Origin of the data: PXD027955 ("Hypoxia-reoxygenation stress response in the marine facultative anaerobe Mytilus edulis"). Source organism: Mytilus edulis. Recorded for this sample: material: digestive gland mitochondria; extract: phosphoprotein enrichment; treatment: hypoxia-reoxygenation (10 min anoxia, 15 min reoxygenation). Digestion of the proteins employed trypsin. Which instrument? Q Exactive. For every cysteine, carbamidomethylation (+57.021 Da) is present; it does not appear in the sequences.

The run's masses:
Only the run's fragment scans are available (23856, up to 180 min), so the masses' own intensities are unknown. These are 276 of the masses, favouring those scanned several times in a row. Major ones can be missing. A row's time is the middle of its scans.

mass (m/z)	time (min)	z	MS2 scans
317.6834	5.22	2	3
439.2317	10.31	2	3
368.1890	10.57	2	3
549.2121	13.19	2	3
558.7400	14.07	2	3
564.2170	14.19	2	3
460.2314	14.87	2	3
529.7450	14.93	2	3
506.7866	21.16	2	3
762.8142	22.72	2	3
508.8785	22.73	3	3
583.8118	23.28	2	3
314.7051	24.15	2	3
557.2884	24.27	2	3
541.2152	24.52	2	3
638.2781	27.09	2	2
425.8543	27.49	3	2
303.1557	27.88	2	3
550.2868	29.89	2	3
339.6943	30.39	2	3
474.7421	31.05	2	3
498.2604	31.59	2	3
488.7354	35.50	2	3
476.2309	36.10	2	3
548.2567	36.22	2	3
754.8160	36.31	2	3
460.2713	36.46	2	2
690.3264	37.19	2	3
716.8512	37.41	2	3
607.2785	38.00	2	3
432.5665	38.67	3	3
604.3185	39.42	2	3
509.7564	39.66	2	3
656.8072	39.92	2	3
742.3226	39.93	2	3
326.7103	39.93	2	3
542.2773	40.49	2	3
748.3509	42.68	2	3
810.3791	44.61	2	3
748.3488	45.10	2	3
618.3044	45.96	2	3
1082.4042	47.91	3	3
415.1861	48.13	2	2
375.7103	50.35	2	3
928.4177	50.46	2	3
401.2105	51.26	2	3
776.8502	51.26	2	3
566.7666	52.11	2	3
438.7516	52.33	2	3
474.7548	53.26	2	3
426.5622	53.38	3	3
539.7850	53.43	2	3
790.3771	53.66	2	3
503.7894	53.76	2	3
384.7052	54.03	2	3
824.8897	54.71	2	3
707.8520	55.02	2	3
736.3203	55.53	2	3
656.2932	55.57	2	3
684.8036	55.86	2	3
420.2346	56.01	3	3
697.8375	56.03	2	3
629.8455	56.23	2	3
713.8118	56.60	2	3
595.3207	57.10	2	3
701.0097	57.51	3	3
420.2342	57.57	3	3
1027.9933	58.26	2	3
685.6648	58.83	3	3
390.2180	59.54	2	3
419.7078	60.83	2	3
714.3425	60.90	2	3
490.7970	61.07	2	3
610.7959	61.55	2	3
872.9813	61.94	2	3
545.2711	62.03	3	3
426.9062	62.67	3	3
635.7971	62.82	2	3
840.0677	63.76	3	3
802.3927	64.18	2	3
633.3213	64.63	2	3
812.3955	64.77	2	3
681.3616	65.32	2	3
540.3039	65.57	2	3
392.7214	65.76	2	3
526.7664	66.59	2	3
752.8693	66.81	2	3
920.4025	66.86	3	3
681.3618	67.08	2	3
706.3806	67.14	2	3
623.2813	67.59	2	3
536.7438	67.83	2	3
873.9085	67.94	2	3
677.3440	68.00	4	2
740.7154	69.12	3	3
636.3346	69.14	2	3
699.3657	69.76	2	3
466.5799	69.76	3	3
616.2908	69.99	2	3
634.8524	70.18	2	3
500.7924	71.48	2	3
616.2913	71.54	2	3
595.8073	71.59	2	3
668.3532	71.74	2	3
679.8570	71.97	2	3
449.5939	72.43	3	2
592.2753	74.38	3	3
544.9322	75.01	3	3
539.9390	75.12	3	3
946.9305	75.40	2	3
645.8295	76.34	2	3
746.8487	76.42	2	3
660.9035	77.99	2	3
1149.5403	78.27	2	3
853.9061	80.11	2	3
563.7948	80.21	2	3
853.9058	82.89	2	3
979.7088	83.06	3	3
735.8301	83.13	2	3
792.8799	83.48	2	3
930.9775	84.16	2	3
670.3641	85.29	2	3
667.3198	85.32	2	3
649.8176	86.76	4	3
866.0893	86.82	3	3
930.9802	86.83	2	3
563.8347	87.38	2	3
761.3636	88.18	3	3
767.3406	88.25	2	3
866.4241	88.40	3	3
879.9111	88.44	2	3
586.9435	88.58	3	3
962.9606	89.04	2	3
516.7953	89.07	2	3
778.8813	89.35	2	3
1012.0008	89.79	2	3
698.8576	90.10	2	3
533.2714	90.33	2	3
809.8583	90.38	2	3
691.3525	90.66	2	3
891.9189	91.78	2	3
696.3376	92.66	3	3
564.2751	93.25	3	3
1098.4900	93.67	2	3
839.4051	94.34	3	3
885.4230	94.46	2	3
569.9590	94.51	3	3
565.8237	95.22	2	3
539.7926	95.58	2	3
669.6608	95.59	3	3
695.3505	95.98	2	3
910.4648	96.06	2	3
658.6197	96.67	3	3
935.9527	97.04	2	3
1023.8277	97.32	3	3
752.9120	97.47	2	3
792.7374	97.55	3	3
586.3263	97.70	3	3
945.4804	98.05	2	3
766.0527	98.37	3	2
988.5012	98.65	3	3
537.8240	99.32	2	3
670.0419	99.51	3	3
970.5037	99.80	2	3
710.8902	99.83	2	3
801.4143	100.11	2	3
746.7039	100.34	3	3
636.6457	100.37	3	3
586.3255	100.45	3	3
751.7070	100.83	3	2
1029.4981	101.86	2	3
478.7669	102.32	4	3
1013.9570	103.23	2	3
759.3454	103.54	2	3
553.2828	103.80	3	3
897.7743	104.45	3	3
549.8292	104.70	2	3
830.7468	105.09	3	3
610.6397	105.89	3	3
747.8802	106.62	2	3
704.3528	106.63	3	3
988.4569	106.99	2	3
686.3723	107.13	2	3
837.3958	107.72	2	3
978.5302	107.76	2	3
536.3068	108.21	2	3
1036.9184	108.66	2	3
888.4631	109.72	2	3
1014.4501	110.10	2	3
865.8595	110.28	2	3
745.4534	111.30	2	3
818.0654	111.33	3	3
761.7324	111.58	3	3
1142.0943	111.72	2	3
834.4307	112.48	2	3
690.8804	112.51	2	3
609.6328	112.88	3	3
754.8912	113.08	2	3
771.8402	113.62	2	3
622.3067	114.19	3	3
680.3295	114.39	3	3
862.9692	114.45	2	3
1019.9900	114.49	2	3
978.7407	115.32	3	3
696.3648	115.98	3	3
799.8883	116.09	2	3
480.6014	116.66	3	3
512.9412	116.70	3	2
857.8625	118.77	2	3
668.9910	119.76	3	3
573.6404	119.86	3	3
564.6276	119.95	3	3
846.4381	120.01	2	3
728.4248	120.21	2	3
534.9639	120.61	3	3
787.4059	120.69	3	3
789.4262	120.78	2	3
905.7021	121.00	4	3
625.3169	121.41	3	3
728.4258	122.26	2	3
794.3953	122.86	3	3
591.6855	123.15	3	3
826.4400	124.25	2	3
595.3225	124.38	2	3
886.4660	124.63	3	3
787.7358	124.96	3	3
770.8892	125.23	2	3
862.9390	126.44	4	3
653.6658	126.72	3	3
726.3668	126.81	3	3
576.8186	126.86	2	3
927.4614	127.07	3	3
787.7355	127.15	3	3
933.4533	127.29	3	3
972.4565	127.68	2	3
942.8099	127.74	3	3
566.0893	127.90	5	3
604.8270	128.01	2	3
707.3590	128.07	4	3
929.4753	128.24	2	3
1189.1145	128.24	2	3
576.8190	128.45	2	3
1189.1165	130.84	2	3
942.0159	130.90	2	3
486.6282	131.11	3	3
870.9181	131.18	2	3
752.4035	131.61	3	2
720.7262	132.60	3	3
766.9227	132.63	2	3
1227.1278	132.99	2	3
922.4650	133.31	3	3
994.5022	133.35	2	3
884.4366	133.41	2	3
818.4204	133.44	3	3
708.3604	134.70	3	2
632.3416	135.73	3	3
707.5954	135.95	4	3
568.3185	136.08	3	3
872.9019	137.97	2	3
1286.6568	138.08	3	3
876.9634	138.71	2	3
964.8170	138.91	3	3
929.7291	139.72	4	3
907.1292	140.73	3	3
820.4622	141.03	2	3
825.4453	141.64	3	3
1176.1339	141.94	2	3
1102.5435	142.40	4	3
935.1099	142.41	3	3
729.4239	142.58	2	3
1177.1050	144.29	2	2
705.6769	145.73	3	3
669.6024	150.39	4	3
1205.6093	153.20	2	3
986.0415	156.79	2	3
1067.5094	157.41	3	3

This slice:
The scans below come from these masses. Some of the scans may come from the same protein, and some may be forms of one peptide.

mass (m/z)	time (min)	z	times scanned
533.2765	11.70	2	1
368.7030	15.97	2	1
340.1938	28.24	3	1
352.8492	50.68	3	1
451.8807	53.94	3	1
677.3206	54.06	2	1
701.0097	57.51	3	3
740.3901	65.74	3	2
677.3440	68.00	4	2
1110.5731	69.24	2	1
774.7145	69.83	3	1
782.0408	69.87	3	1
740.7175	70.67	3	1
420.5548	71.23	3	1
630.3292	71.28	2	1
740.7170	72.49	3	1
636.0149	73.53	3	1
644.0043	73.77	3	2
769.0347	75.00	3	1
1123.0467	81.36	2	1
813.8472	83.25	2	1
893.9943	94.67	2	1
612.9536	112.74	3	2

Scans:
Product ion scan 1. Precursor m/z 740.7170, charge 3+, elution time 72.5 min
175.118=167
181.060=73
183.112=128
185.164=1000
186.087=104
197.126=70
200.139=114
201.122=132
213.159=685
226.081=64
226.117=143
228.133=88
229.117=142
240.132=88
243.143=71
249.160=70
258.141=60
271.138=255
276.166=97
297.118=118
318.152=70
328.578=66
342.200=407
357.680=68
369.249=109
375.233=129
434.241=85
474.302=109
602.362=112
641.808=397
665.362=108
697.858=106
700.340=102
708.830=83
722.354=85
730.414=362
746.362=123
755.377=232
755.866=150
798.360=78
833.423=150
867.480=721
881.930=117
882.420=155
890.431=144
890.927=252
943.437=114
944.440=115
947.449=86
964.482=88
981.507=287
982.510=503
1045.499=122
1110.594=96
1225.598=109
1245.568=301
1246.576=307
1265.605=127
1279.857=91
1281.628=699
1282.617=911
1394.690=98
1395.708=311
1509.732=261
Putative peptide: IVEVNGVNIGNEN[Deamidated]HQQVVTR (possible, 50%) or IVEVNGVNIGN[Deamidated]ENHQQVVTR (possible, 40%) or IVEVNGVN[Deamidated]IGNENHQQVVTR (unlikely, 5%)
Positional isomers that this scan does not fully resolve.
Protein: SLC9A3R1 (MEDL_3036, A0A8S3PUB7)
Fragment assignments for the first candidate: {"y1+": 175.118, "internal VT-H2O": 183.112, "a2+": 185.164, "internal NI-CO": 200.139, "internal VT": 201.122, "b2+": 213.159, "internal NI": 228.133, "internal VE": 229.117, "internal VNG": 271.138, "y2+": 276.166, "b3+": 342.200, "y3+": 375.233, "y7++": 434.241, "y4+": 474.302, "y5+": 602.362, "y11++": 641.808, "y6+": 730.414, "y13-H2O++": 746.362, "y13++": 755.377, "y15++": 833.423, "y7+": 867.480, "y16-NH3++": 881.930, "y16++": 890.431, "y16++ isotope": 890.927, "y8-H2O+": 964.482, "y8+": 982.510, "y19-NH3++": 1045.499, "y10+": 1225.598, "y11-NH3+": 1265.605, "y11+": 1282.617, "y12+": 1395.708, "y13+": 1509.732}

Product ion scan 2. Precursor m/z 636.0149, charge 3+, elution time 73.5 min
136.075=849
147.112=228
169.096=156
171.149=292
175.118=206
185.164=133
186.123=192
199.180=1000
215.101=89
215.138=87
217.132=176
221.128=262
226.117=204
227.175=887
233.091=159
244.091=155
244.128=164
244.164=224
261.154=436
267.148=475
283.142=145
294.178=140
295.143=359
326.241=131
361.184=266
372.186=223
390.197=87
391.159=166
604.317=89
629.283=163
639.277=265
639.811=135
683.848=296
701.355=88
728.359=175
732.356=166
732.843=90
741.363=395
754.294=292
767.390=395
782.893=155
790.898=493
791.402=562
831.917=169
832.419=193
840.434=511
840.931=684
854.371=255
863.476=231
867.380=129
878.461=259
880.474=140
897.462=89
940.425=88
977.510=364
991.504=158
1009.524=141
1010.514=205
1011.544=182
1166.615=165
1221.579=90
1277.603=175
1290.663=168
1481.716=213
Putative peptide: LLVVDAETDRIYKENK (confident, 99%)
Protein: SLC9A3R1 (MEDL_3036, A0A8S3PUB7)
Fragment assignments: {"imm. Y": 136.075, "y1+": 147.112, "a2+": 199.180, "internal VD": 215.101, "b2+": 227.175, "internal EN": 244.091, "y2-NH3+": 244.128, "y2+": 261.154, "b3+": 326.241, "y3-H2O+": 372.186, "y3+": 390.197, "y10-NH3++": 639.811, "y11++": 683.848, "y12-H2O++": 732.356, "y12-NH3++": 732.843, "y12++": 741.363, "y13++": 790.898, "y13++ isotope": 791.402, "y14-NH3++": 831.917, "y14-NH3++ isotope": 832.419, "y14++": 840.434, "y14++ isotope": 840.931, "y9+": 1166.615, "y12+": 1481.716}

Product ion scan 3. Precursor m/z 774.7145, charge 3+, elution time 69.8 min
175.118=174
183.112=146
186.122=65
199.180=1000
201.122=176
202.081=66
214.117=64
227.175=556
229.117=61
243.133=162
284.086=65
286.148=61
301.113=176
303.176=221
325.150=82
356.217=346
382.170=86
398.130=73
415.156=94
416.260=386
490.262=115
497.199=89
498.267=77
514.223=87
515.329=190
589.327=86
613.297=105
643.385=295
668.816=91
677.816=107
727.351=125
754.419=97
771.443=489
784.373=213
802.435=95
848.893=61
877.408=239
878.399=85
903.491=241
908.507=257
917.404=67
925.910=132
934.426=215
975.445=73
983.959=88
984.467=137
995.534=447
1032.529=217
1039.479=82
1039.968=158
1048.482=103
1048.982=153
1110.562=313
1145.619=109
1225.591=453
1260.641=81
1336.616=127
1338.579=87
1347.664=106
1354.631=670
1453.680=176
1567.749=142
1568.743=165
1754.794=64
Putative peptide: IIEVNGENVEDDSHQQVIQR (confident, 99%)
Protein: SLC9A3R1 (MEDL_3036, A0A8S3PUB7)
Fragment assignments: {"y1+": 175.118, "internal VN-CO": 186.122, "a2+": 199.180, "internal EV-CO": 201.122, "internal VN": 214.117, "b2+": 227.175, "internal EV": 229.117, "internal IE": 243.133, "y2-NH3+": 286.148, "internal NGE": 301.113, "y2+": 303.176, "b3+": 356.217, "internal NGEN": 415.156, "y3+": 416.260, "y8++": 498.267, "y4+": 515.329, "y10++": 613.297, "y5+": 643.385, "y11-H2O++": 668.816, "y11++": 677.816, "y12++": 727.351, "y6-NH3+": 754.419, "y6+": 771.443, "y13++": 784.373, "y14++": 848.893, "y15++": 877.408, "y7+": 908.507, "y16-NH3++": 925.910, "y16++": 934.426, "y17-NH3++": 975.445, "y17++": 983.959, "y17++ isotope": 984.467, "y8+": 995.534, "y18-H2O++": 1039.479, "y18-NH3++": 1039.968, "y18++": 1048.482, "y18++ isotope": 1048.982, "y9+": 1110.562, "y10+": 1225.591, "y11-H2O+": 1336.616, "y11+": 1354.631, "y13+": 1567.749, "y13+ isotope": 1568.743}

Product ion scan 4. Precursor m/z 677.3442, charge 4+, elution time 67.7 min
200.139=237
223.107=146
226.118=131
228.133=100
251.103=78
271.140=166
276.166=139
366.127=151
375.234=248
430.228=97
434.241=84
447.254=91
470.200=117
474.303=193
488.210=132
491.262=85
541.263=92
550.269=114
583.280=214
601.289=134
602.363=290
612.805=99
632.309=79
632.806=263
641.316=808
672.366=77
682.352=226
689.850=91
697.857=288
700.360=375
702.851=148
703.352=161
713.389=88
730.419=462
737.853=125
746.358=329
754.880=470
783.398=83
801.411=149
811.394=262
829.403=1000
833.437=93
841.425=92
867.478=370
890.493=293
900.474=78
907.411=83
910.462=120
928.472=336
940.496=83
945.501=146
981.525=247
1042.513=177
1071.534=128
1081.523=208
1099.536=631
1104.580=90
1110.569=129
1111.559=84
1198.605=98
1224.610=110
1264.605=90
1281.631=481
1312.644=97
Putative peptide: ESDRIVEVNGVNIGNENHQQVVTR (confident, 99%)
Protein: SLC9A3R1 (MEDL_3036, A0A8S3PUB7)
Fragment assignments: {"internal NI-CO": 200.139, "internal NI": 228.133, "internal VNG": 271.140, "y2+": 276.166, "y3+": 375.234, "y7++": 434.241, "b4-H2O+": 470.200, "y4+": 474.303, "b4+": 488.210, "y8++": 491.262, "b10-H2O++": 541.263, "b10++": 550.269, "b5-H2O+": 583.280, "b5+": 601.289, "y5+": 602.363, "y10++": 612.805, "y11-H2O++": 632.309, "y11-NH3++": 632.806, "y11++": 641.316, "a6+": 672.366, "b6-H2O+": 682.352, "y12++": 697.857, "b6+": 700.360, "y6-NH3+": 713.389, "y6+": 730.419, "y13-NH3++": 746.358, "y13++": 754.880, "a7+": 801.411, "b7-H2O+": 811.394, "b7+": 829.403, "y7+": 867.478, "a8+": 900.474, "b8-H2O+": 910.462, "b8+": 928.472, "y8+": 981.525, "b9+": 1042.513, "a10+": 1071.534, "b10-H2O+": 1081.523, "b10+": 1099.536, "y9+": 1110.569, "b11+": 1198.605, "y10+": 1224.610, "y11-NH3+": 1264.605, "y11+": 1281.631, "b12+": 1312.644}

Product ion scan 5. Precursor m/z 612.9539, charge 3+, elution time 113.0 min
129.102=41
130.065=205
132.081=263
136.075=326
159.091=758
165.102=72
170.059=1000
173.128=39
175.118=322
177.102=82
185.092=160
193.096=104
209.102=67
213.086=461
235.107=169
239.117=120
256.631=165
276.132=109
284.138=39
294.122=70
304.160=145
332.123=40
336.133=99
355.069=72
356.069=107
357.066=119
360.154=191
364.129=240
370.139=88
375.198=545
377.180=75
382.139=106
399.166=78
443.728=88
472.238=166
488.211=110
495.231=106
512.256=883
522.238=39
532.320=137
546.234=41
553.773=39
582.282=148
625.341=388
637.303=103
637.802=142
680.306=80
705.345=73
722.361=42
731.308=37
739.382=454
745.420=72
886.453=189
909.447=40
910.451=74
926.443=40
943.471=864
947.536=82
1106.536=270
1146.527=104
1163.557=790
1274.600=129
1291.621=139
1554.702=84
Putative peptide: WPDFQGYGFNLHAER (confident, 99%)
Protein: SLC9A3R1 (MEDL_3036, A0A8S3PUB7)
Fragment assignments: {"imm. Y": 136.075, "imm. W": 159.091, "y1+": 175.118, "internal PD-CO": 185.092, "internal HA": 209.102, "internal PD": 213.086, "y4++": 256.631, "internal FQ": 276.132, "b2+": 284.138, "y2+": 304.160, "internal PDF": 360.154, "y3+": 375.198, "b3+": 399.166, "y7++": 443.728, "y8++": 472.238, "internal PDFQ": 488.211, "y4-NH3+": 495.231, "y4+": 512.256, "b4+": 546.234, "y9++": 553.773, "y10++": 582.282, "y5+": 625.341, "y11-H2O++": 637.303, "y11-NH3++": 637.802, "y6-NH3+": 722.361, "b6+": 731.308, "y6+": 739.382, "y7+": 886.453, "y8-NH3+": 926.443, "y8+": 943.471, "y9+": 1106.536, "y10-NH3+": 1146.527, "y10+": 1163.557, "y11+": 1291.621}

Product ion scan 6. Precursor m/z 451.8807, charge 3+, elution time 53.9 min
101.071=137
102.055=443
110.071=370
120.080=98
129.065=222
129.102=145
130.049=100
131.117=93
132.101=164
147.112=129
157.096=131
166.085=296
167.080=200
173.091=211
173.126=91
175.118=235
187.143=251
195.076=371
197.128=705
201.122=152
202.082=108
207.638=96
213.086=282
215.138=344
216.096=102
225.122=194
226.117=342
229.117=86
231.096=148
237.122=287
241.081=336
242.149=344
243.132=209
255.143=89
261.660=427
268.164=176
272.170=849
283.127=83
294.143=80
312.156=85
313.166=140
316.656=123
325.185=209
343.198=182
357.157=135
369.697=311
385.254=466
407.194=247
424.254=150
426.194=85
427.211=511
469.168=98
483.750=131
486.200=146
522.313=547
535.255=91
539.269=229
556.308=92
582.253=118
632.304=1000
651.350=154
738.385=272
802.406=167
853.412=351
Putative peptide: EEELDSEHLPR (confident, 99%)
Protein: SLC9A3R1 (MEDL_3036, A0A8S3PUB7)
Fragment assignments: {"a1+": 102.055, "imm. H": 110.071, "y1+": 175.118, "a2+": 231.096, "b2-H2O+": 241.081, "y2-NH3+": 255.143, "y4++": 261.660, "y2+": 272.170, "y6++": 369.697, "y3+": 385.254, "y7++": 427.211, "internal DSEH": 469.168, "y8++": 483.750, "y4+": 522.313, "y9-H2O++": 539.269, "y5+": 651.350, "y6+": 738.385, "y7+": 853.412}

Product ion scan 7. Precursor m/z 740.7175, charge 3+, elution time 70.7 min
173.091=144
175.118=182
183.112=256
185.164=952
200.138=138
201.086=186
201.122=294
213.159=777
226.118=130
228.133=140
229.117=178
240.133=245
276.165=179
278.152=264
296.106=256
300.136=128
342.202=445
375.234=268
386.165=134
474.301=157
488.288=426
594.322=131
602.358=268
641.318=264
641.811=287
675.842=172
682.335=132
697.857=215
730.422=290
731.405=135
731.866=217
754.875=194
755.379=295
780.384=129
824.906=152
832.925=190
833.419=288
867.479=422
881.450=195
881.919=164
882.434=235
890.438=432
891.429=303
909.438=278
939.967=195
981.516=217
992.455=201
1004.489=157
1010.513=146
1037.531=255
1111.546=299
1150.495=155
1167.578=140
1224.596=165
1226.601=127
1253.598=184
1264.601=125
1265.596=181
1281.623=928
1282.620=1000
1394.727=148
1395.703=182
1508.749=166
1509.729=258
Relative to scan 4, the neutral mass is about 486.22 Da lighter. The peaks in common include scan 4's y6+, y7+, y8+, y10+, y11+, y11++, y12++ and y13++.
Putative peptide: IVEVN[Deamidated]GVNIGNENHQQVVTR (probable, 95%) or IVEVNGVN[Deamidated]IGNENHQQVVTR (unlikely, 5%)
Positional isomers that this scan does not fully resolve.
Protein: SLC9A3R1 (MEDL_3036, A0A8S3PUB7)
Fragment assignments for the first candidate: {"y1+": 175.118, "internal VT-H2O": 183.112, "a2+": 185.164, "internal NI-CO": 200.138, "internal VT": 201.122, "b2+": 213.159, "internal NI": 228.133, "internal VE": 229.117, "y2+": 276.165, "b3+": 342.202, "y3+": 375.234, "internal N[Deamidated]GVN": 386.165, "y4+": 474.301, "y5+": 602.358, "y11++": 641.318, "y12++": 697.857, "y6+": 730.422, "y13++": 754.875, "y13++ isotope": 755.379, "y15++": 832.925, "y7+": 867.479, "y16-NH3++": 881.919, "y16++": 890.438, "y17++": 939.967, "y8+": 981.516, "y18++": 1004.489, "y10+": 1224.596, "y11-NH3+": 1264.601, "y11-NH3+ isotope": 1265.596, "y11+": 1281.623, "y11+ isotope": 1282.620, "y13+": 1508.749}

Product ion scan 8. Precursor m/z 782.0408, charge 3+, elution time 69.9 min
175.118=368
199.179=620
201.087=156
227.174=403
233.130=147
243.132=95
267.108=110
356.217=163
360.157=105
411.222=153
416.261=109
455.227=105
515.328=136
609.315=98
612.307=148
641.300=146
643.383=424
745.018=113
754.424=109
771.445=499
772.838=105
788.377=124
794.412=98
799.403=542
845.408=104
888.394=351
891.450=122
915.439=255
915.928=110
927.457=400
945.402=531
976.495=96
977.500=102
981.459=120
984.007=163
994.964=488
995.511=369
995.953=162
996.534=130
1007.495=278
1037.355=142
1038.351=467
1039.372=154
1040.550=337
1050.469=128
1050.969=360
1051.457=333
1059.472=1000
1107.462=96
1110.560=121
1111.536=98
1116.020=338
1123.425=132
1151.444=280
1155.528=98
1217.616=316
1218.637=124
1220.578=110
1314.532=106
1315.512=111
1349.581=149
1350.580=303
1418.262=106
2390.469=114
Compared with scan 3, this peptide measures about 21.98 Da heavier. Recurring here: scan 3's b2+, b3+, y1+, y3+, y4+, y5+, y6+ and y9+. Moved by the same mass, divided by the ion's charge: scan 3's y15++ to 888.394, y18++ to 1059.472.
Putative peptide: IIEVNGENVEDDSHQQVIQR, carrying a sodium ion in place of a proton (+21.982 Da) at an undetermined site (probable, 90%)
Protein: SLC9A3R1 (MEDL_3036, A0A8S3PUB7)
Fragment assignments: {"y1+": 175.118, "a2+": 199.179, "b2+": 227.174, "internal IE": 243.132, "b3+": 356.217, "y3+": 416.261, "y4+": 515.328, "y5+": 643.383, "y6-NH3+": 754.424, "y6+": 771.445, "y15++": 888.394, "y18-H2O++": 1050.469, "y18++": 1059.472, "y9+": 1110.560, "y19++": 1116.020, "b12+": 1349.581}

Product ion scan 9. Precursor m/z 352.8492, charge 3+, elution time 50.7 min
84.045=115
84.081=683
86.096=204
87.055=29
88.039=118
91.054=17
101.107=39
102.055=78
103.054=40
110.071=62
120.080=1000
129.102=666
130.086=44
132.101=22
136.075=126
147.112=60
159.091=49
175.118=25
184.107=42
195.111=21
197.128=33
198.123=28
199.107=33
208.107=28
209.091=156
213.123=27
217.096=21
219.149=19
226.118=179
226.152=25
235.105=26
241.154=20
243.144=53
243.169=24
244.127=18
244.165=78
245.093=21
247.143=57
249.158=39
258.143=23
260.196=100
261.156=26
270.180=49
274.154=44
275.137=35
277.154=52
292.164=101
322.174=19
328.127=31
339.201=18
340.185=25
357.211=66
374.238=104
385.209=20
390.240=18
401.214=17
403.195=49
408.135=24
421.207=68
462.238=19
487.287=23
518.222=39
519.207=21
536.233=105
Putative peptide: KYDEFNKL (confident, 98%)
Protein: SLC9A3R1 (MEDL_3036, A0A8S3PUB7)
Fragment assignments: {"imm. E-H2O": 84.045, "imm. K-NH3": 84.081, "imm. L/I": 86.096, "imm. N": 87.055, "imm. D": 88.039, "a1+": 101.107, "imm. E": 102.055, "imm. F": 120.080, "y1+": 132.101, "imm. Y": 136.075, "y2-NH3+": 243.169, "y2+": 260.196, "y4++": 261.156, "b2-H2O+": 274.154, "b2-NH3+": 275.137, "b2+": 292.164, "y3-NH3+": 357.211, "y3+": 374.238, "internal YDE": 408.135, "b4-H2O+": 518.222, "b4-NH3+": 519.207, "b4+": 536.233}

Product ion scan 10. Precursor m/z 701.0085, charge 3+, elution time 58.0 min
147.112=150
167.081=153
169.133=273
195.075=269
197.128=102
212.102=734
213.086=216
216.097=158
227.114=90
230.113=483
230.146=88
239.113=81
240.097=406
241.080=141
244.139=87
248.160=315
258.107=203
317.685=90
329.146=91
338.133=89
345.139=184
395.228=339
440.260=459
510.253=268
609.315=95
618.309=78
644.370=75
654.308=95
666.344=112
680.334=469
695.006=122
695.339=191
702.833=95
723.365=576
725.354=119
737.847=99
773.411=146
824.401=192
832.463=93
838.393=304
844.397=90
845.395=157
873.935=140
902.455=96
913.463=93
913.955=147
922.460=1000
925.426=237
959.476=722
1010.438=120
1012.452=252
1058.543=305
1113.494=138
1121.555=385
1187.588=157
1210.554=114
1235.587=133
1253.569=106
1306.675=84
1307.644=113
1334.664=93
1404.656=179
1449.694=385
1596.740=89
Putative peptide: QEPVSRPPPTSSN[Deamidated]GGVDFTK (confident, 99%)
Protein: SLC9A3R1 (MEDL_3036, A0A8S3PUB7)
Fragment assignments: {"y1+": 147.112, "internal PV-CO": 169.133, "internal PV": 197.128, "a2+": 230.113, "y2-H2O+": 230.146, "b2-H2O+": 240.097, "b2-NH3+": 241.080, "internal SR": 244.139, "y2+": 248.160, "b2+": 258.107, "internal N[Deamidated]GGV": 329.146, "b3-NH3+": 338.133, "y3+": 395.228, "internal PVSR": 440.260, "y4+": 510.253, "y13++": 654.308, "y6+": 666.344, "b6-NH3+": 680.334, "parent-H2O+++": 695.006, "parent-NH3+++": 695.339, "y14++": 702.833, "y7+": 723.365, "b15-H2O++": 737.847, "y16++": 824.401, "y8+": 838.393, "y17++": 873.935, "y18-NH3++": 913.955, "y18++": 922.460, "y9+": 925.426, "y10+": 1012.452, "y11+": 1113.494, "y12+": 1210.554, "y14+": 1404.656}

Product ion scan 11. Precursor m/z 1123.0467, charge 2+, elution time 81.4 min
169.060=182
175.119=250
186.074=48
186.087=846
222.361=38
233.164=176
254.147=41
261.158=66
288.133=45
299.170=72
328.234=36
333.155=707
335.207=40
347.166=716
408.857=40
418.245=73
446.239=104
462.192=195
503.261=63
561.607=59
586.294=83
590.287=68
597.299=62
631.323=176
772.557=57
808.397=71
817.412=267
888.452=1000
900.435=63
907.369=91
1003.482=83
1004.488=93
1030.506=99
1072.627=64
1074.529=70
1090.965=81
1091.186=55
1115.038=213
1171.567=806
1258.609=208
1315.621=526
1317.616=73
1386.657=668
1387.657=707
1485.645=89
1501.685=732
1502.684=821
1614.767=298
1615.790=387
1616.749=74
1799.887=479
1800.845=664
Putative peptide: GQFIGQIDAGSPADAGGLKDGDR (confident, 99%)
Protein: SLC9A3R1 (MEDL_3036, A0A8S3PUB7)
Fragment assignments: {"b2-NH3+": 169.060, "y1+": 175.119, "b2+": 186.087, "internal FI-CO": 233.164, "internal FI": 261.158, "internal IGQ": 299.170, "b3+": 333.155, "y3+": 347.166, "a4+": 418.245, "b4+": 446.239, "y4+": 462.192, "b5+": 503.261, "y12++": 586.294, "y5+": 590.287, "b6+": 631.323, "y8+": 817.412, "y9+": 888.452, "y19++": 900.435, "y10+": 1003.482, "y10+ isotope": 1004.488, "y21++": 1030.506, "b11+": 1074.529, "b12+": 1171.567, "y13+": 1258.609, "y14+": 1315.621, "y15+": 1386.657, "y15+ isotope": 1387.657, "y16+": 1501.685, "y16+ isotope": 1502.684, "y17+": 1614.767}

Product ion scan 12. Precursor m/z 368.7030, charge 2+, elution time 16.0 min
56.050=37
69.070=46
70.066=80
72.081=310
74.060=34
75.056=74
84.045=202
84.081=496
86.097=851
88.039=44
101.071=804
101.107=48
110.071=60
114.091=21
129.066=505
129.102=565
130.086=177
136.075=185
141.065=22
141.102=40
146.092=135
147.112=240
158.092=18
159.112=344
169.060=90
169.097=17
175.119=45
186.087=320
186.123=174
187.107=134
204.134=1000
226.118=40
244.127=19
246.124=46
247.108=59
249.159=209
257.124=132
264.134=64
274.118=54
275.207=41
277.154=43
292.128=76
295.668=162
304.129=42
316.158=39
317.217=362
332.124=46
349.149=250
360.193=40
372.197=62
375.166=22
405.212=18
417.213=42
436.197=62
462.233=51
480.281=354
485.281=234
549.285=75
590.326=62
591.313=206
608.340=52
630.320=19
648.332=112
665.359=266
Putative peptide: AGQYIGK (confident, 99%)
Protein: SLC9A3R1 (MEDL_3036, A0A8S3PUB7)
Fragment assignments: {"imm. Q-NH3": 84.045, "imm. K-NH3": 84.081, "imm. L/I": 86.097, "a2+": 101.071, "imm. K": 101.107, "b2+": 129.066, "y1-H2O+": 129.102, "y1-NH3+": 130.086, "imm. Y": 136.075, "y1+": 147.112, "internal GQ-CO": 158.092, "internal GQ": 186.087, "y2-H2O+": 186.123, "y2-NH3+": 187.107, "y2+": 204.134, "internal YI-CO": 249.159, "b3+": 257.124, "internal QY-CO": 264.134, "internal YI": 277.154, "internal QY": 292.128, "y3+": 317.217, "internal GQY": 349.149, "parent-NH3++": 360.193, "internal QYI": 405.212, "internal GQYI": 462.233, "y4+": 480.281, "y5-NH3+": 591.313, "y5+": 608.340, "y6-NH3+": 648.332, "y6+": 665.359}

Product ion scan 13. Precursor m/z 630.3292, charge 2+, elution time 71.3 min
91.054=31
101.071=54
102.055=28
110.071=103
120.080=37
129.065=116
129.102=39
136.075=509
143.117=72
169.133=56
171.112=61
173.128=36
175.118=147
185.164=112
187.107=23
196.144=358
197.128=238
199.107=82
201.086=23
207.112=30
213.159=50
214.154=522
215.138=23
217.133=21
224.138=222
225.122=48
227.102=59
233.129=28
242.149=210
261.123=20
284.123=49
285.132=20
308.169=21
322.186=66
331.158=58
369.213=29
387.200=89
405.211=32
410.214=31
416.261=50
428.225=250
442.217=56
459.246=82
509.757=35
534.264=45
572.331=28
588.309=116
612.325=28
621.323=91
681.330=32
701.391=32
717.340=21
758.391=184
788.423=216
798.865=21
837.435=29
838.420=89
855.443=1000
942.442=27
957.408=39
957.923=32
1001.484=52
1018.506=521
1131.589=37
Putative peptide: QIYPEGLHFR (confident, 99%)
Protein: PHB2 (MEDL_23661, A0A8S3RSP0)
Fragment assignments: {"a1+": 101.071, "imm. E": 102.055, "imm. H": 110.071, "imm. F": 120.080, "imm. Y": 136.075, "internal GL-CO": 143.117, "internal GL": 171.112, "y1+": 175.118, "internal PE-CO": 199.107, "a2+": 214.154, "b2-H2O+": 224.138, "b2-NH3+": 225.122, "internal PE": 227.102, "internal YP-CO": 233.129, "b2+": 242.149, "internal YP": 261.123, "internal PEG": 284.123, "internal HF": 285.132, "internal GLH": 308.169, "y2+": 322.186, "b3-H2O+": 387.200, "b3+": 405.211, "y7++": 428.225, "y3-NH3+": 442.217, "y3+": 459.246, "y8++": 509.757, "b9-H2O++": 534.264, "y4+": 572.331, "y5-NH3+": 612.325, "parent-H2O++": 621.323, "internal PEGLHF": 681.330, "y6+": 758.391, "y7-H2O+": 837.435, "y7-NH3+": 838.420, "y7+": 855.443, "y8-NH3+": 1001.484, "y8+": 1018.506, "y9+": 1131.589}

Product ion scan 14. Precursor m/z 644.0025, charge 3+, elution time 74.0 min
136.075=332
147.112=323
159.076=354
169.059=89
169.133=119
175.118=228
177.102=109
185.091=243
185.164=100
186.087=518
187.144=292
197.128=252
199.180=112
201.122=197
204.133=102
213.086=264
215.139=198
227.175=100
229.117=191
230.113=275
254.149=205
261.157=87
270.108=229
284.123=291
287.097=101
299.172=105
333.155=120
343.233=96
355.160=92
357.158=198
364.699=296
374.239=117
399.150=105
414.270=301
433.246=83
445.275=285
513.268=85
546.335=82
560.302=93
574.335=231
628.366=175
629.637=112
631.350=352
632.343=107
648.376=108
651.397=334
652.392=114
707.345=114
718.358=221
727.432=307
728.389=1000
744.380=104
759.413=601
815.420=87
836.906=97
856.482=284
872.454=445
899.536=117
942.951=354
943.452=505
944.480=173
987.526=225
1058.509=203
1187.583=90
Putative peptide: KGQFIGQIDAGSPADAGGLK (confident, 99%)
Protein: SLC9A3R1 (MEDL_3036, A0A8S3PUB7)
Fragment assignments: {"y1+": 147.112, "internal AGG": 186.087, "internal PAD": 284.123, "internal IGQ": 299.172, "internal GQF": 333.155, "internal PADA": 355.160, "y8++": 364.699, "y4+": 374.239, "y5+": 445.275, "a5+": 546.335, "y6+": 560.302, "b5+": 574.335, "b6+": 631.350, "y8+": 728.389, "b7+": 759.413, "y9+": 815.420, "y10+": 872.454, "b9+": 987.526, "y12+": 1058.509}

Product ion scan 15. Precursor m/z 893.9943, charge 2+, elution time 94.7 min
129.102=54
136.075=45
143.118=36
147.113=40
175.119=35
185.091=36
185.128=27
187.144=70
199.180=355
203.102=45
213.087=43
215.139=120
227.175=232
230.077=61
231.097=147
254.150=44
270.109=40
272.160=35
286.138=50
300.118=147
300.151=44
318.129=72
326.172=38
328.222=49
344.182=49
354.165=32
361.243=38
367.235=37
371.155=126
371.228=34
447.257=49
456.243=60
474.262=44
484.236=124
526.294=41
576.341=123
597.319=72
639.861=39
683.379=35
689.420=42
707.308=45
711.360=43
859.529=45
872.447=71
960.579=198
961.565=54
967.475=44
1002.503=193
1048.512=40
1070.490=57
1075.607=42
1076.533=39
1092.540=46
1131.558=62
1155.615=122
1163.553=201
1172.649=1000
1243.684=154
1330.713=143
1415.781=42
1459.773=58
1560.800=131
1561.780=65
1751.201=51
Putative peptide: LITESAPDTGLLNTTIK (confident, 99%)
Protein: Isochorismatase-like domain-containing protein (MEDL_25977, A0A8S3RR43)
Fragment assignments: {"y1-H2O+": 129.102, "y1+": 147.113, "internal PD-CO": 185.091, "internal IT-CO": 187.144, "a2+": 199.180, "internal TT": 203.102, "internal PD": 213.087, "internal IT": 215.139, "b2+": 227.175, "internal TE": 231.097, "internal TGL-H2O": 254.150, "internal TGL": 272.160, "internal TES-H2O": 300.118, "internal TES": 318.129, "internal ITE-H2O": 326.172, "b3+": 328.222, "internal ITE": 344.182, "y3+": 361.243, "internal SAPD": 371.155, "internal PDTGL": 484.236, "b5-H2O+": 526.294, "y5+": 576.341, "b6-H2O+": 597.319, "y6+": 689.420, "y8+": 859.529, "y9+": 960.579, "b10-H2O+": 967.475, "y10+": 1075.607, "y11-NH3+": 1155.615, "y11+": 1172.649, "y12+": 1243.684, "y13+": 1330.713, "y14+": 1459.773, "y15+": 1560.800}

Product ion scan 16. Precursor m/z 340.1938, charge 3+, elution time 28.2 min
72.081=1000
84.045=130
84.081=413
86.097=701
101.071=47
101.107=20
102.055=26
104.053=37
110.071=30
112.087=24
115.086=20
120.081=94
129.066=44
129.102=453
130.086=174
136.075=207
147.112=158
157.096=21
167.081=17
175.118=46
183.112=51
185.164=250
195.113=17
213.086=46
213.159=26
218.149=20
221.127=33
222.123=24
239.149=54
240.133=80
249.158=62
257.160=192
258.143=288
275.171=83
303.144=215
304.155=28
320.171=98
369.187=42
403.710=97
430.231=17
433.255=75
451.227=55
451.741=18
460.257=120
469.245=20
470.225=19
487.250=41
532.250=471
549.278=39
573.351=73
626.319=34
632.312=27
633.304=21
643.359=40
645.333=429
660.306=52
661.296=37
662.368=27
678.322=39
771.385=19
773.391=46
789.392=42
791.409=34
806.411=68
Putative peptide: VLYRPDQK (confident, 99%)
Protein: PHB2 (MEDL_23661, A0A8S3RSP0)
Fragment assignments: {"imm. V": 72.081, "imm. Q-NH3": 84.045, "imm. K-NH3": 84.081, "imm. L/I": 86.097, "imm. Q": 101.071, "imm. K": 101.107, "imm. R-NH3": 112.087, "y1-H2O+": 129.102, "y1-NH3+": 130.086, "imm. Y": 136.075, "y1+": 147.112, "a2+": 185.164, "internal PD": 213.086, "b2+": 213.159, "y2-H2O+": 257.160, "y2-NH3+": 258.143, "y2+": 275.171, "internal YR": 320.171, "internal RPD": 369.187, "y6++": 403.710, "internal LYR": 433.255, "y7-NH3++": 451.741, "y7++": 460.257, "y4-H2O+": 469.245, "y4-NH3+": 470.225, "y4+": 487.250, "internal YRPD": 532.250, "y5-NH3+": 626.319, "y6-NH3+": 789.392, "y6+": 806.411}

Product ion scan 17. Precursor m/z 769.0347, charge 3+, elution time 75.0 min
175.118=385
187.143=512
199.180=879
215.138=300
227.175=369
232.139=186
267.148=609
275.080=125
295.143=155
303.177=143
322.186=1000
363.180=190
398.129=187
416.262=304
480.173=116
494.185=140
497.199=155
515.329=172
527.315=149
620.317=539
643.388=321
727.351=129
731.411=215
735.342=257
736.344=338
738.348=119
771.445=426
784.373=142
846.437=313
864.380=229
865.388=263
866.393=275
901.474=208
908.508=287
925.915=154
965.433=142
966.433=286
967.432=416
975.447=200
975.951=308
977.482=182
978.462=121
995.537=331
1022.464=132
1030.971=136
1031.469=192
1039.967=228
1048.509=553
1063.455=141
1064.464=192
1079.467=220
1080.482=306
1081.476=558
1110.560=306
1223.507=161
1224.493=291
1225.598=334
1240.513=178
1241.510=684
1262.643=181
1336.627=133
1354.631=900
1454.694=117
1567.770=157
Putative peptide: IIEVN[Ammonia-loss]GENVEDDSHQQVIQR (unlikely, 35%)
Protein: SLC9A3R1 (MEDL_3036, A0A8S3PUB7), if the peptide is right
Fragment assignments: {"y1+": 175.118, "a2+": 199.180, "b2+": 227.175, "y2+": 303.177, "internal N[Ammonia-loss]GEN": 398.129, "y3+": 416.262, "y4+": 515.329, "y5+": 643.388, "y12++": 727.351, "y6+": 771.445, "y13++": 784.373, "y7+": 908.508, "y16++": 925.915, "y17-H2O++": 966.433, "y17++": 975.447, "y17++ isotope": 975.951, "y8+": 995.537, "y18-H2O++": 1030.971, "y18-NH3++": 1031.469, "y18++": 1039.967, "y9+": 1110.560, "y10+": 1225.598, "y11-H2O+": 1336.627, "y11+": 1354.631}

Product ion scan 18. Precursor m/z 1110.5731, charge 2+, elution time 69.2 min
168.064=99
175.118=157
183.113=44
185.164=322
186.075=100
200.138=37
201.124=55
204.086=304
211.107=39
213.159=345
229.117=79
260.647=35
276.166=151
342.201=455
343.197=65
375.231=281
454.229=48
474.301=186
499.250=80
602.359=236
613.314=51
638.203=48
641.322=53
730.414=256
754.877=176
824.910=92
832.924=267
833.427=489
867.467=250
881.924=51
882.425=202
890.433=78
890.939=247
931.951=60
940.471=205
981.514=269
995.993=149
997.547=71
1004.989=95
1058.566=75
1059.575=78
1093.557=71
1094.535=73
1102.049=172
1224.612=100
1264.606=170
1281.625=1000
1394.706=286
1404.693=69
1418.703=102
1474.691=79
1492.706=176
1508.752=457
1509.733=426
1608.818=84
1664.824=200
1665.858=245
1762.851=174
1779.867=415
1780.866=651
Same neutral mass as scan 7, in a different charge state. The peaks in common include that scan's y8+, y10+, y11+, y11++, y13+, y13++, y15++ and y16++.
Putative peptide: IVEVN[Deamidated]GVNIGNENHQQVVTR (confident, 99%)
Protein: SLC9A3R1 (MEDL_3036, A0A8S3PUB7)
Fragment assignments: {"y1+": 175.118, "internal VT-H2O": 183.113, "a2+": 185.164, "internal VT": 201.124, "internal VE-H2O": 211.107, "b2+": 213.159, "internal VE": 229.117, "y2+": 276.166, "b3+": 342.201, "y3+": 375.231, "y4+": 474.301, "y5+": 602.359, "b6+": 613.314, "y11++": 641.322, "y6+": 730.414, "y13++": 754.877, "y15++": 832.924, "y15++ isotope": 833.427, "y7+": 867.467, "y16-NH3++": 881.924, "y16++": 890.433, "y8+": 981.514, "y18-NH3++": 995.993, "b11-NH3+": 1093.557, "parent-NH3++": 1102.049, "y10+": 1224.612, "y11-NH3+": 1264.606, "y11+": 1281.625, "y12+": 1394.706, "y13+": 1508.752, "y15+": 1664.824, "y16-NH3+": 1762.851, "y16+": 1779.867, "y16+ isotope": 1780.866}

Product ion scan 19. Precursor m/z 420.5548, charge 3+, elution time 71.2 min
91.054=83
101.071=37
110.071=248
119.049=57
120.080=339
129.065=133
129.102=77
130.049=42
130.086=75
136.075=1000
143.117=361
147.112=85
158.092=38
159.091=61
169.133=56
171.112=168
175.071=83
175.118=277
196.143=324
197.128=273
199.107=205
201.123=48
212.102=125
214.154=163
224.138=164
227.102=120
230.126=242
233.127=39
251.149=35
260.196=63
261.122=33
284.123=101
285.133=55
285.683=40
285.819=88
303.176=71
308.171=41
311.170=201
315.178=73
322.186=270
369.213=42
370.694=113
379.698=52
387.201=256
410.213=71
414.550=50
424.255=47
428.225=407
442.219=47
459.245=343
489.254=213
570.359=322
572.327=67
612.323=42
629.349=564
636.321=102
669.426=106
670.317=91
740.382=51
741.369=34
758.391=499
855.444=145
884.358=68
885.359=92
The same neutral mass as scan 13, in a different charge state and at about the same time. Shared peaks include that scan's y1+, y2+, y3+, y4+, y6+, y7+ and y7++.
Putative peptide: QIYPEGLHFR (confident, 99%)
Protein: PHB2 (MEDL_23661, A0A8S3RSP0)
Fragment assignments: {"a1+": 101.071, "imm. H": 110.071, "imm. F": 120.080, "imm. Y": 136.075, "internal GL-CO": 143.117, "y1-NH3+": 158.092, "internal GL": 171.112, "y1+": 175.118, "internal PE-CO": 199.107, "a2+": 214.154, "b2-H2O+": 224.138, "internal PE": 227.102, "y3++": 230.126, "internal YP-CO": 233.127, "internal LH": 251.149, "internal YP": 261.122, "internal PEG": 284.123, "internal HF": 285.133, "y7+++": 285.819, "internal GLH": 308.171, "y5++": 315.178, "y2+": 322.186, "y6-H2O++": 370.694, "y6++": 379.698, "b3-H2O+": 387.201, "parent-H2O+++": 414.550, "y7++": 428.225, "y3-NH3+": 442.219, "y3+": 459.245, "y4+": 572.327, "y5-NH3+": 612.323, "y5+": 629.349, "b6-H2O+": 670.317, "y6-H2O+": 740.382, "y6-NH3+": 741.369, "y6+": 758.391, "y7+": 855.444}

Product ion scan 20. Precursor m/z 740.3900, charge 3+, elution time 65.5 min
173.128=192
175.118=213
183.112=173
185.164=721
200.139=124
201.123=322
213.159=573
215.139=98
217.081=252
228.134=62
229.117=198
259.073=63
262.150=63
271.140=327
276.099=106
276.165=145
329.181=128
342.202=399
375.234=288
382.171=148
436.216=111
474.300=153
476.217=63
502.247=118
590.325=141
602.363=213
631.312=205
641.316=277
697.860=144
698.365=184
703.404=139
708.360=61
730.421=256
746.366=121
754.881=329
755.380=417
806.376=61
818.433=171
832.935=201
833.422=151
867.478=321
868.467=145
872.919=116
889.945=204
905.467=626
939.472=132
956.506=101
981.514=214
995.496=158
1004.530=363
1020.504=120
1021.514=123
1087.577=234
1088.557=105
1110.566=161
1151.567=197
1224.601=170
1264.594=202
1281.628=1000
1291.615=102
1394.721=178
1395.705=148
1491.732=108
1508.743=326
Relative to scan 7, this peptide measures about 0.98 Da lighter. The peaks in common include that scan's y8+, y10+, y11+, y11++, y12++, y13+, y13++ and y15++. Moved by the same mass, divided by the ion's charge: scan 7's y16++ to 889.945, y17++ to 939.472.
Putative peptide: IVEVNGVNIGNENHQQVVTR (confident, 99%)
Protein: SLC9A3R1 (MEDL_3036, A0A8S3PUB7)
Fragment assignments: {"y1+": 175.118, "a2+": 185.164, "internal NI-CO": 200.139, "b2+": 213.159, "internal NI": 228.134, "internal VE": 229.117, "internal VNG": 271.140, "y2+": 276.165, "b3+": 342.202, "y3+": 375.234, "y4+": 474.300, "y5+": 602.363, "y11++": 641.316, "y12++": 697.860, "y12++ isotope": 698.365, "y6+": 730.421, "y13-NH3++": 746.366, "y13++": 754.881, "y13++ isotope": 755.380, "y15++": 832.935, "y7+": 867.478, "y16++": 889.945, "y17++": 939.472, "y8+": 981.514, "y18-NH3++": 995.496, "y9+": 1110.566, "y10+": 1224.601, "y11-NH3+": 1264.594, "y11+": 1281.628, "y12+": 1394.721, "y13-NH3+": 1491.732, "y13+": 1508.743}
Further peaks fit a co-eluting peptide: TVQM[Oxidation]VSDLTQVSR, 2+, precursor 740.37. Ions: b2+ 201.123, y2+ 262.150, b3+ 329.181, b4+ 476.217, y5+ 590.325, y6+ 703.404, y7+ 818.433, y8+ 905.467, y9+ 1004.530, y10+ 1151.567

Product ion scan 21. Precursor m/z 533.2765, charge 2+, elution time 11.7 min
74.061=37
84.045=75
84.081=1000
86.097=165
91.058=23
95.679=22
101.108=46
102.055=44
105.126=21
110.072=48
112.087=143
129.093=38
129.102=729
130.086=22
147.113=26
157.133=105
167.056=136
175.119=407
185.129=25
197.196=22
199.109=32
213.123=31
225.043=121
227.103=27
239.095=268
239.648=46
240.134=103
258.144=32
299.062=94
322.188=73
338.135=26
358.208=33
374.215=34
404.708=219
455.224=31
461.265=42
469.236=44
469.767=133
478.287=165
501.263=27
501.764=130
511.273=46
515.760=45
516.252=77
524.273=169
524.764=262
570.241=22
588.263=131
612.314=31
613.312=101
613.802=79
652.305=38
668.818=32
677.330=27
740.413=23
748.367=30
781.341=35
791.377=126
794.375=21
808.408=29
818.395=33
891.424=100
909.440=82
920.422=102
Putative peptide: KENTDFRR (probable, 90%)
Protein: SLC9A3R1 (MEDL_3036, A0A8S3PUB7)
Fragment assignments: {"imm. T": 74.061, "imm. E-H2O": 84.045, "imm. K-NH3": 84.081, "a1+": 101.108, "imm. E": 102.055, "imm. R-NH3": 112.087, "y1+": 175.119, "b2-H2O+": 240.134, "b2+": 258.144, "y6++": 404.708, "b4-H2O+": 455.224, "y3-NH3+": 461.265, "y7++": 469.236, "y3+": 478.287, "parent-H2O++": 524.273, "parent-NH3++": 524.764, "b5-H2O+": 570.241, "b5+": 588.263, "y5-NH3+": 677.330, "y6-NH3+": 791.377, "y6+": 808.408, "b7+": 891.424, "y7-NH3+": 920.422}

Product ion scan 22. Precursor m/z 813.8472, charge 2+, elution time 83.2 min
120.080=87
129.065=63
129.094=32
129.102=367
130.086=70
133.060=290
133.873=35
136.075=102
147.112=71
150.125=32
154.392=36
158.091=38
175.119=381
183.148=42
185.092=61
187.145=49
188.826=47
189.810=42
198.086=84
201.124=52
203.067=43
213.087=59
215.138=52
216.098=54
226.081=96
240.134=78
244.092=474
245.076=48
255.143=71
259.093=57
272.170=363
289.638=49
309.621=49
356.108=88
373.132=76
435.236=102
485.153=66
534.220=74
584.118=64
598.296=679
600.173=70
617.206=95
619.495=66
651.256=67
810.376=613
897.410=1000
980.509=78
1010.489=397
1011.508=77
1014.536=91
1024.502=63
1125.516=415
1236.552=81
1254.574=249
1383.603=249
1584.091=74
Putative peptide: NQ[Deamidated]EEDISPDYYPR (likely, 80%) or N[Deamidated]QEEDISPDYYPR (unlikely, 20%)
Positional isomers that this scan does not fully resolve.
Protein: SLC9A3R1 (MEDL_3036, A0A8S3PUB7)
Fragment assignments for the first candidate: {"imm. Y": 136.075, "y1-NH3+": 158.091, "y1+": 175.119, "internal SP": 185.092, "internal IS": 201.124, "internal PD": 213.087, "a2+": 216.098, "b2-H2O+": 226.081, "b2+": 244.092, "internal ED": 245.076, "y2-NH3+": 255.143, "internal Q[Deamidated]E": 259.093, "y2+": 272.170, "b3-NH3+": 356.108, "b3+": 373.132, "y3+": 435.236, "b4-NH3+": 485.153, "y4+": 598.296, "b5-NH3+": 600.173, "b5+": 617.206, "y6+": 810.376, "y7+": 897.410, "y8+": 1010.489, "y9+": 1125.516, "y10-H2O+": 1236.552, "y10+": 1254.574, "y11+": 1383.603}

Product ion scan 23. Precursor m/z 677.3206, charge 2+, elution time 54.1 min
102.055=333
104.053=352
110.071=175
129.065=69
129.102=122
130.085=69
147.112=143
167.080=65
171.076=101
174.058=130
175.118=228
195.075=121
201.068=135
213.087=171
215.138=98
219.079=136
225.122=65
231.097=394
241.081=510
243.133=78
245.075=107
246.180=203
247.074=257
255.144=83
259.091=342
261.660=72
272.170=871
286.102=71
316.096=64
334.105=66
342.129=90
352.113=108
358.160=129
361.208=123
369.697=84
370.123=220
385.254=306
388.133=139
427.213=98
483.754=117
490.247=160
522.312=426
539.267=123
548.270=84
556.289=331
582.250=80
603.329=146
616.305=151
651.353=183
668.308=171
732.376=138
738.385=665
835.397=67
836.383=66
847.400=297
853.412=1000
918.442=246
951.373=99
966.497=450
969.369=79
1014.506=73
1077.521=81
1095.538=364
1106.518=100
The same neutral mass as scan 6, at another charge and at about the same time. The peaks in common include scan 6's y3+, y4+, y5+, y6+, y6++, y7+, y7++ and y8++.
Putative peptide: EEELDSEHLPR (confident, 99%)
Protein: SLC9A3R1 (MEDL_3036, A0A8S3PUB7)
Fragment assignments: {"a1+": 102.055, "imm. H": 110.071, "y1+": 175.118, "internal EL-CO": 215.138, "internal EL-H2O": 225.122, "a2+": 231.097, "b2-H2O+": 241.081, "internal EL": 243.133, "y2-NH3+": 255.144, "b2+": 259.091, "y2+": 272.170, "internal ELD": 358.160, "y6++": 369.697, "b3-H2O+": 370.123, "y3+": 385.254, "b3+": 388.133, "y7++": 427.213, "y8++": 483.754, "y4+": 522.312, "y9-H2O++": 539.267, "y9++": 548.270, "y5+": 651.353, "parent-H2O++": 668.308, "y6+": 738.385, "y7-H2O+": 835.397, "y7-NH3+": 836.383, "y7+": 853.412, "b8-H2O+": 951.373, "y8+": 966.497, "b8+": 969.369, "y9-H2O+": 1077.521, "y9+": 1095.538}

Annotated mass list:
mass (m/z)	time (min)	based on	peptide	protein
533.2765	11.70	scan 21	KENTDFRR	SLC9A3R1 (A0A8S3PUB7)
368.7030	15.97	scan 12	AGQYIGK	SLC9A3R1 (A0A8S3PUB7)
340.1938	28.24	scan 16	VLYRPDQK	PHB2 (A0A8S3RSP0)
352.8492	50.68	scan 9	KYDEFNKL	SLC9A3R1 (A0A8S3PUB7)
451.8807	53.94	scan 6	EEELDSEHLPR	SLC9A3R1 (A0A8S3PUB7)
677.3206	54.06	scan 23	EEELDSEHLPR	SLC9A3R1 (A0A8S3PUB7)
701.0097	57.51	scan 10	QEPVSRPPPTSSN[Deamidated]GGVDFTK	SLC9A3R1 (A0A8S3PUB7)
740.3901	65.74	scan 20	IVEVNGVNIGNENHQQVVTR	SLC9A3R1 (A0A8S3PUB7)
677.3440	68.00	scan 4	ESDRIVEVNGVNIGNENHQQVVTR	SLC9A3R1 (A0A8S3PUB7)
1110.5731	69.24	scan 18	IVEVN[Deamidated]GVNIGNENHQQVVTR	SLC9A3R1 (A0A8S3PUB7)
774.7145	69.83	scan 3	IIEVNGENVEDDSHQQVIQR	SLC9A3R1 (A0A8S3PUB7)
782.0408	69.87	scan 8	IIEVNGENVEDDSHQQVIQR with a sodium ion in place of a proton (+21.982 Da) (unlocalised)	SLC9A3R1 (A0A8S3PUB7)
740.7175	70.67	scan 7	IVEVN[Deamidated]GVNIGNENHQQVVTR (site uncertain)	SLC9A3R1 (A0A8S3PUB7)
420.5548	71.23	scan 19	QIYPEGLHFR	PHB2 (A0A8S3RSP0)
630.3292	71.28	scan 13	QIYPEGLHFR	PHB2 (A0A8S3RSP0)
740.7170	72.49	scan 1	IVEVNGVNIGNEN[Deamidated]HQQVVTR (site uncertain)	SLC9A3R1 (A0A8S3PUB7)
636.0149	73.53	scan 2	LLVVDAETDRIYKENK	SLC9A3R1 (A0A8S3PUB7)
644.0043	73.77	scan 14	KGQFIGQIDAGSPADAGGLK	SLC9A3R1 (A0A8S3PUB7)
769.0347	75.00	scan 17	IIEVN[Ammonia-loss]GENVEDDSHQQVIQR (only a guess)	SLC9A3R1 (A0A8S3PUB7), if the peptide is right
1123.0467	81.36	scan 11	GQFIGQIDAGSPADAGGLKDGDR	SLC9A3R1 (A0A8S3PUB7)
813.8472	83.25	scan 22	NQ[Deamidated]EEDISPDYYPR (site uncertain)	SLC9A3R1 (A0A8S3PUB7)
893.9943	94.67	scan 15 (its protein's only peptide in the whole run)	LITESAPDTGLLNTTIK	Isochorismatase-like domain-containing protein (A0A8S3RR43) (rests on one peptide)
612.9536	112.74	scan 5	WPDFQGYGFNLHAER	SLC9A3R1 (A0A8S3PUB7)

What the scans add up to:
- Scans 1, 2, 3, 4, 5, 6, 7, 8, 9, 10, 11, 12, 14, 18, 20, 21, 22 and 23: 13 peptides of SLC9A3R1 (MEDL_3036, A0A8S3PUB7). These scans cover residues 35-41, 55-78, 88-103, 186-196, 203-217, 323-335, 359-402, 477-496 and 516-531 of its 531 residues. Scan 17 may belong here too.
- Scans 13, 16 and 19: 2 peptides of PHB2 (MEDL_23661, A0A8S3RSP0). These scans cover residues 59-68 and 105-112 of its 367 residues.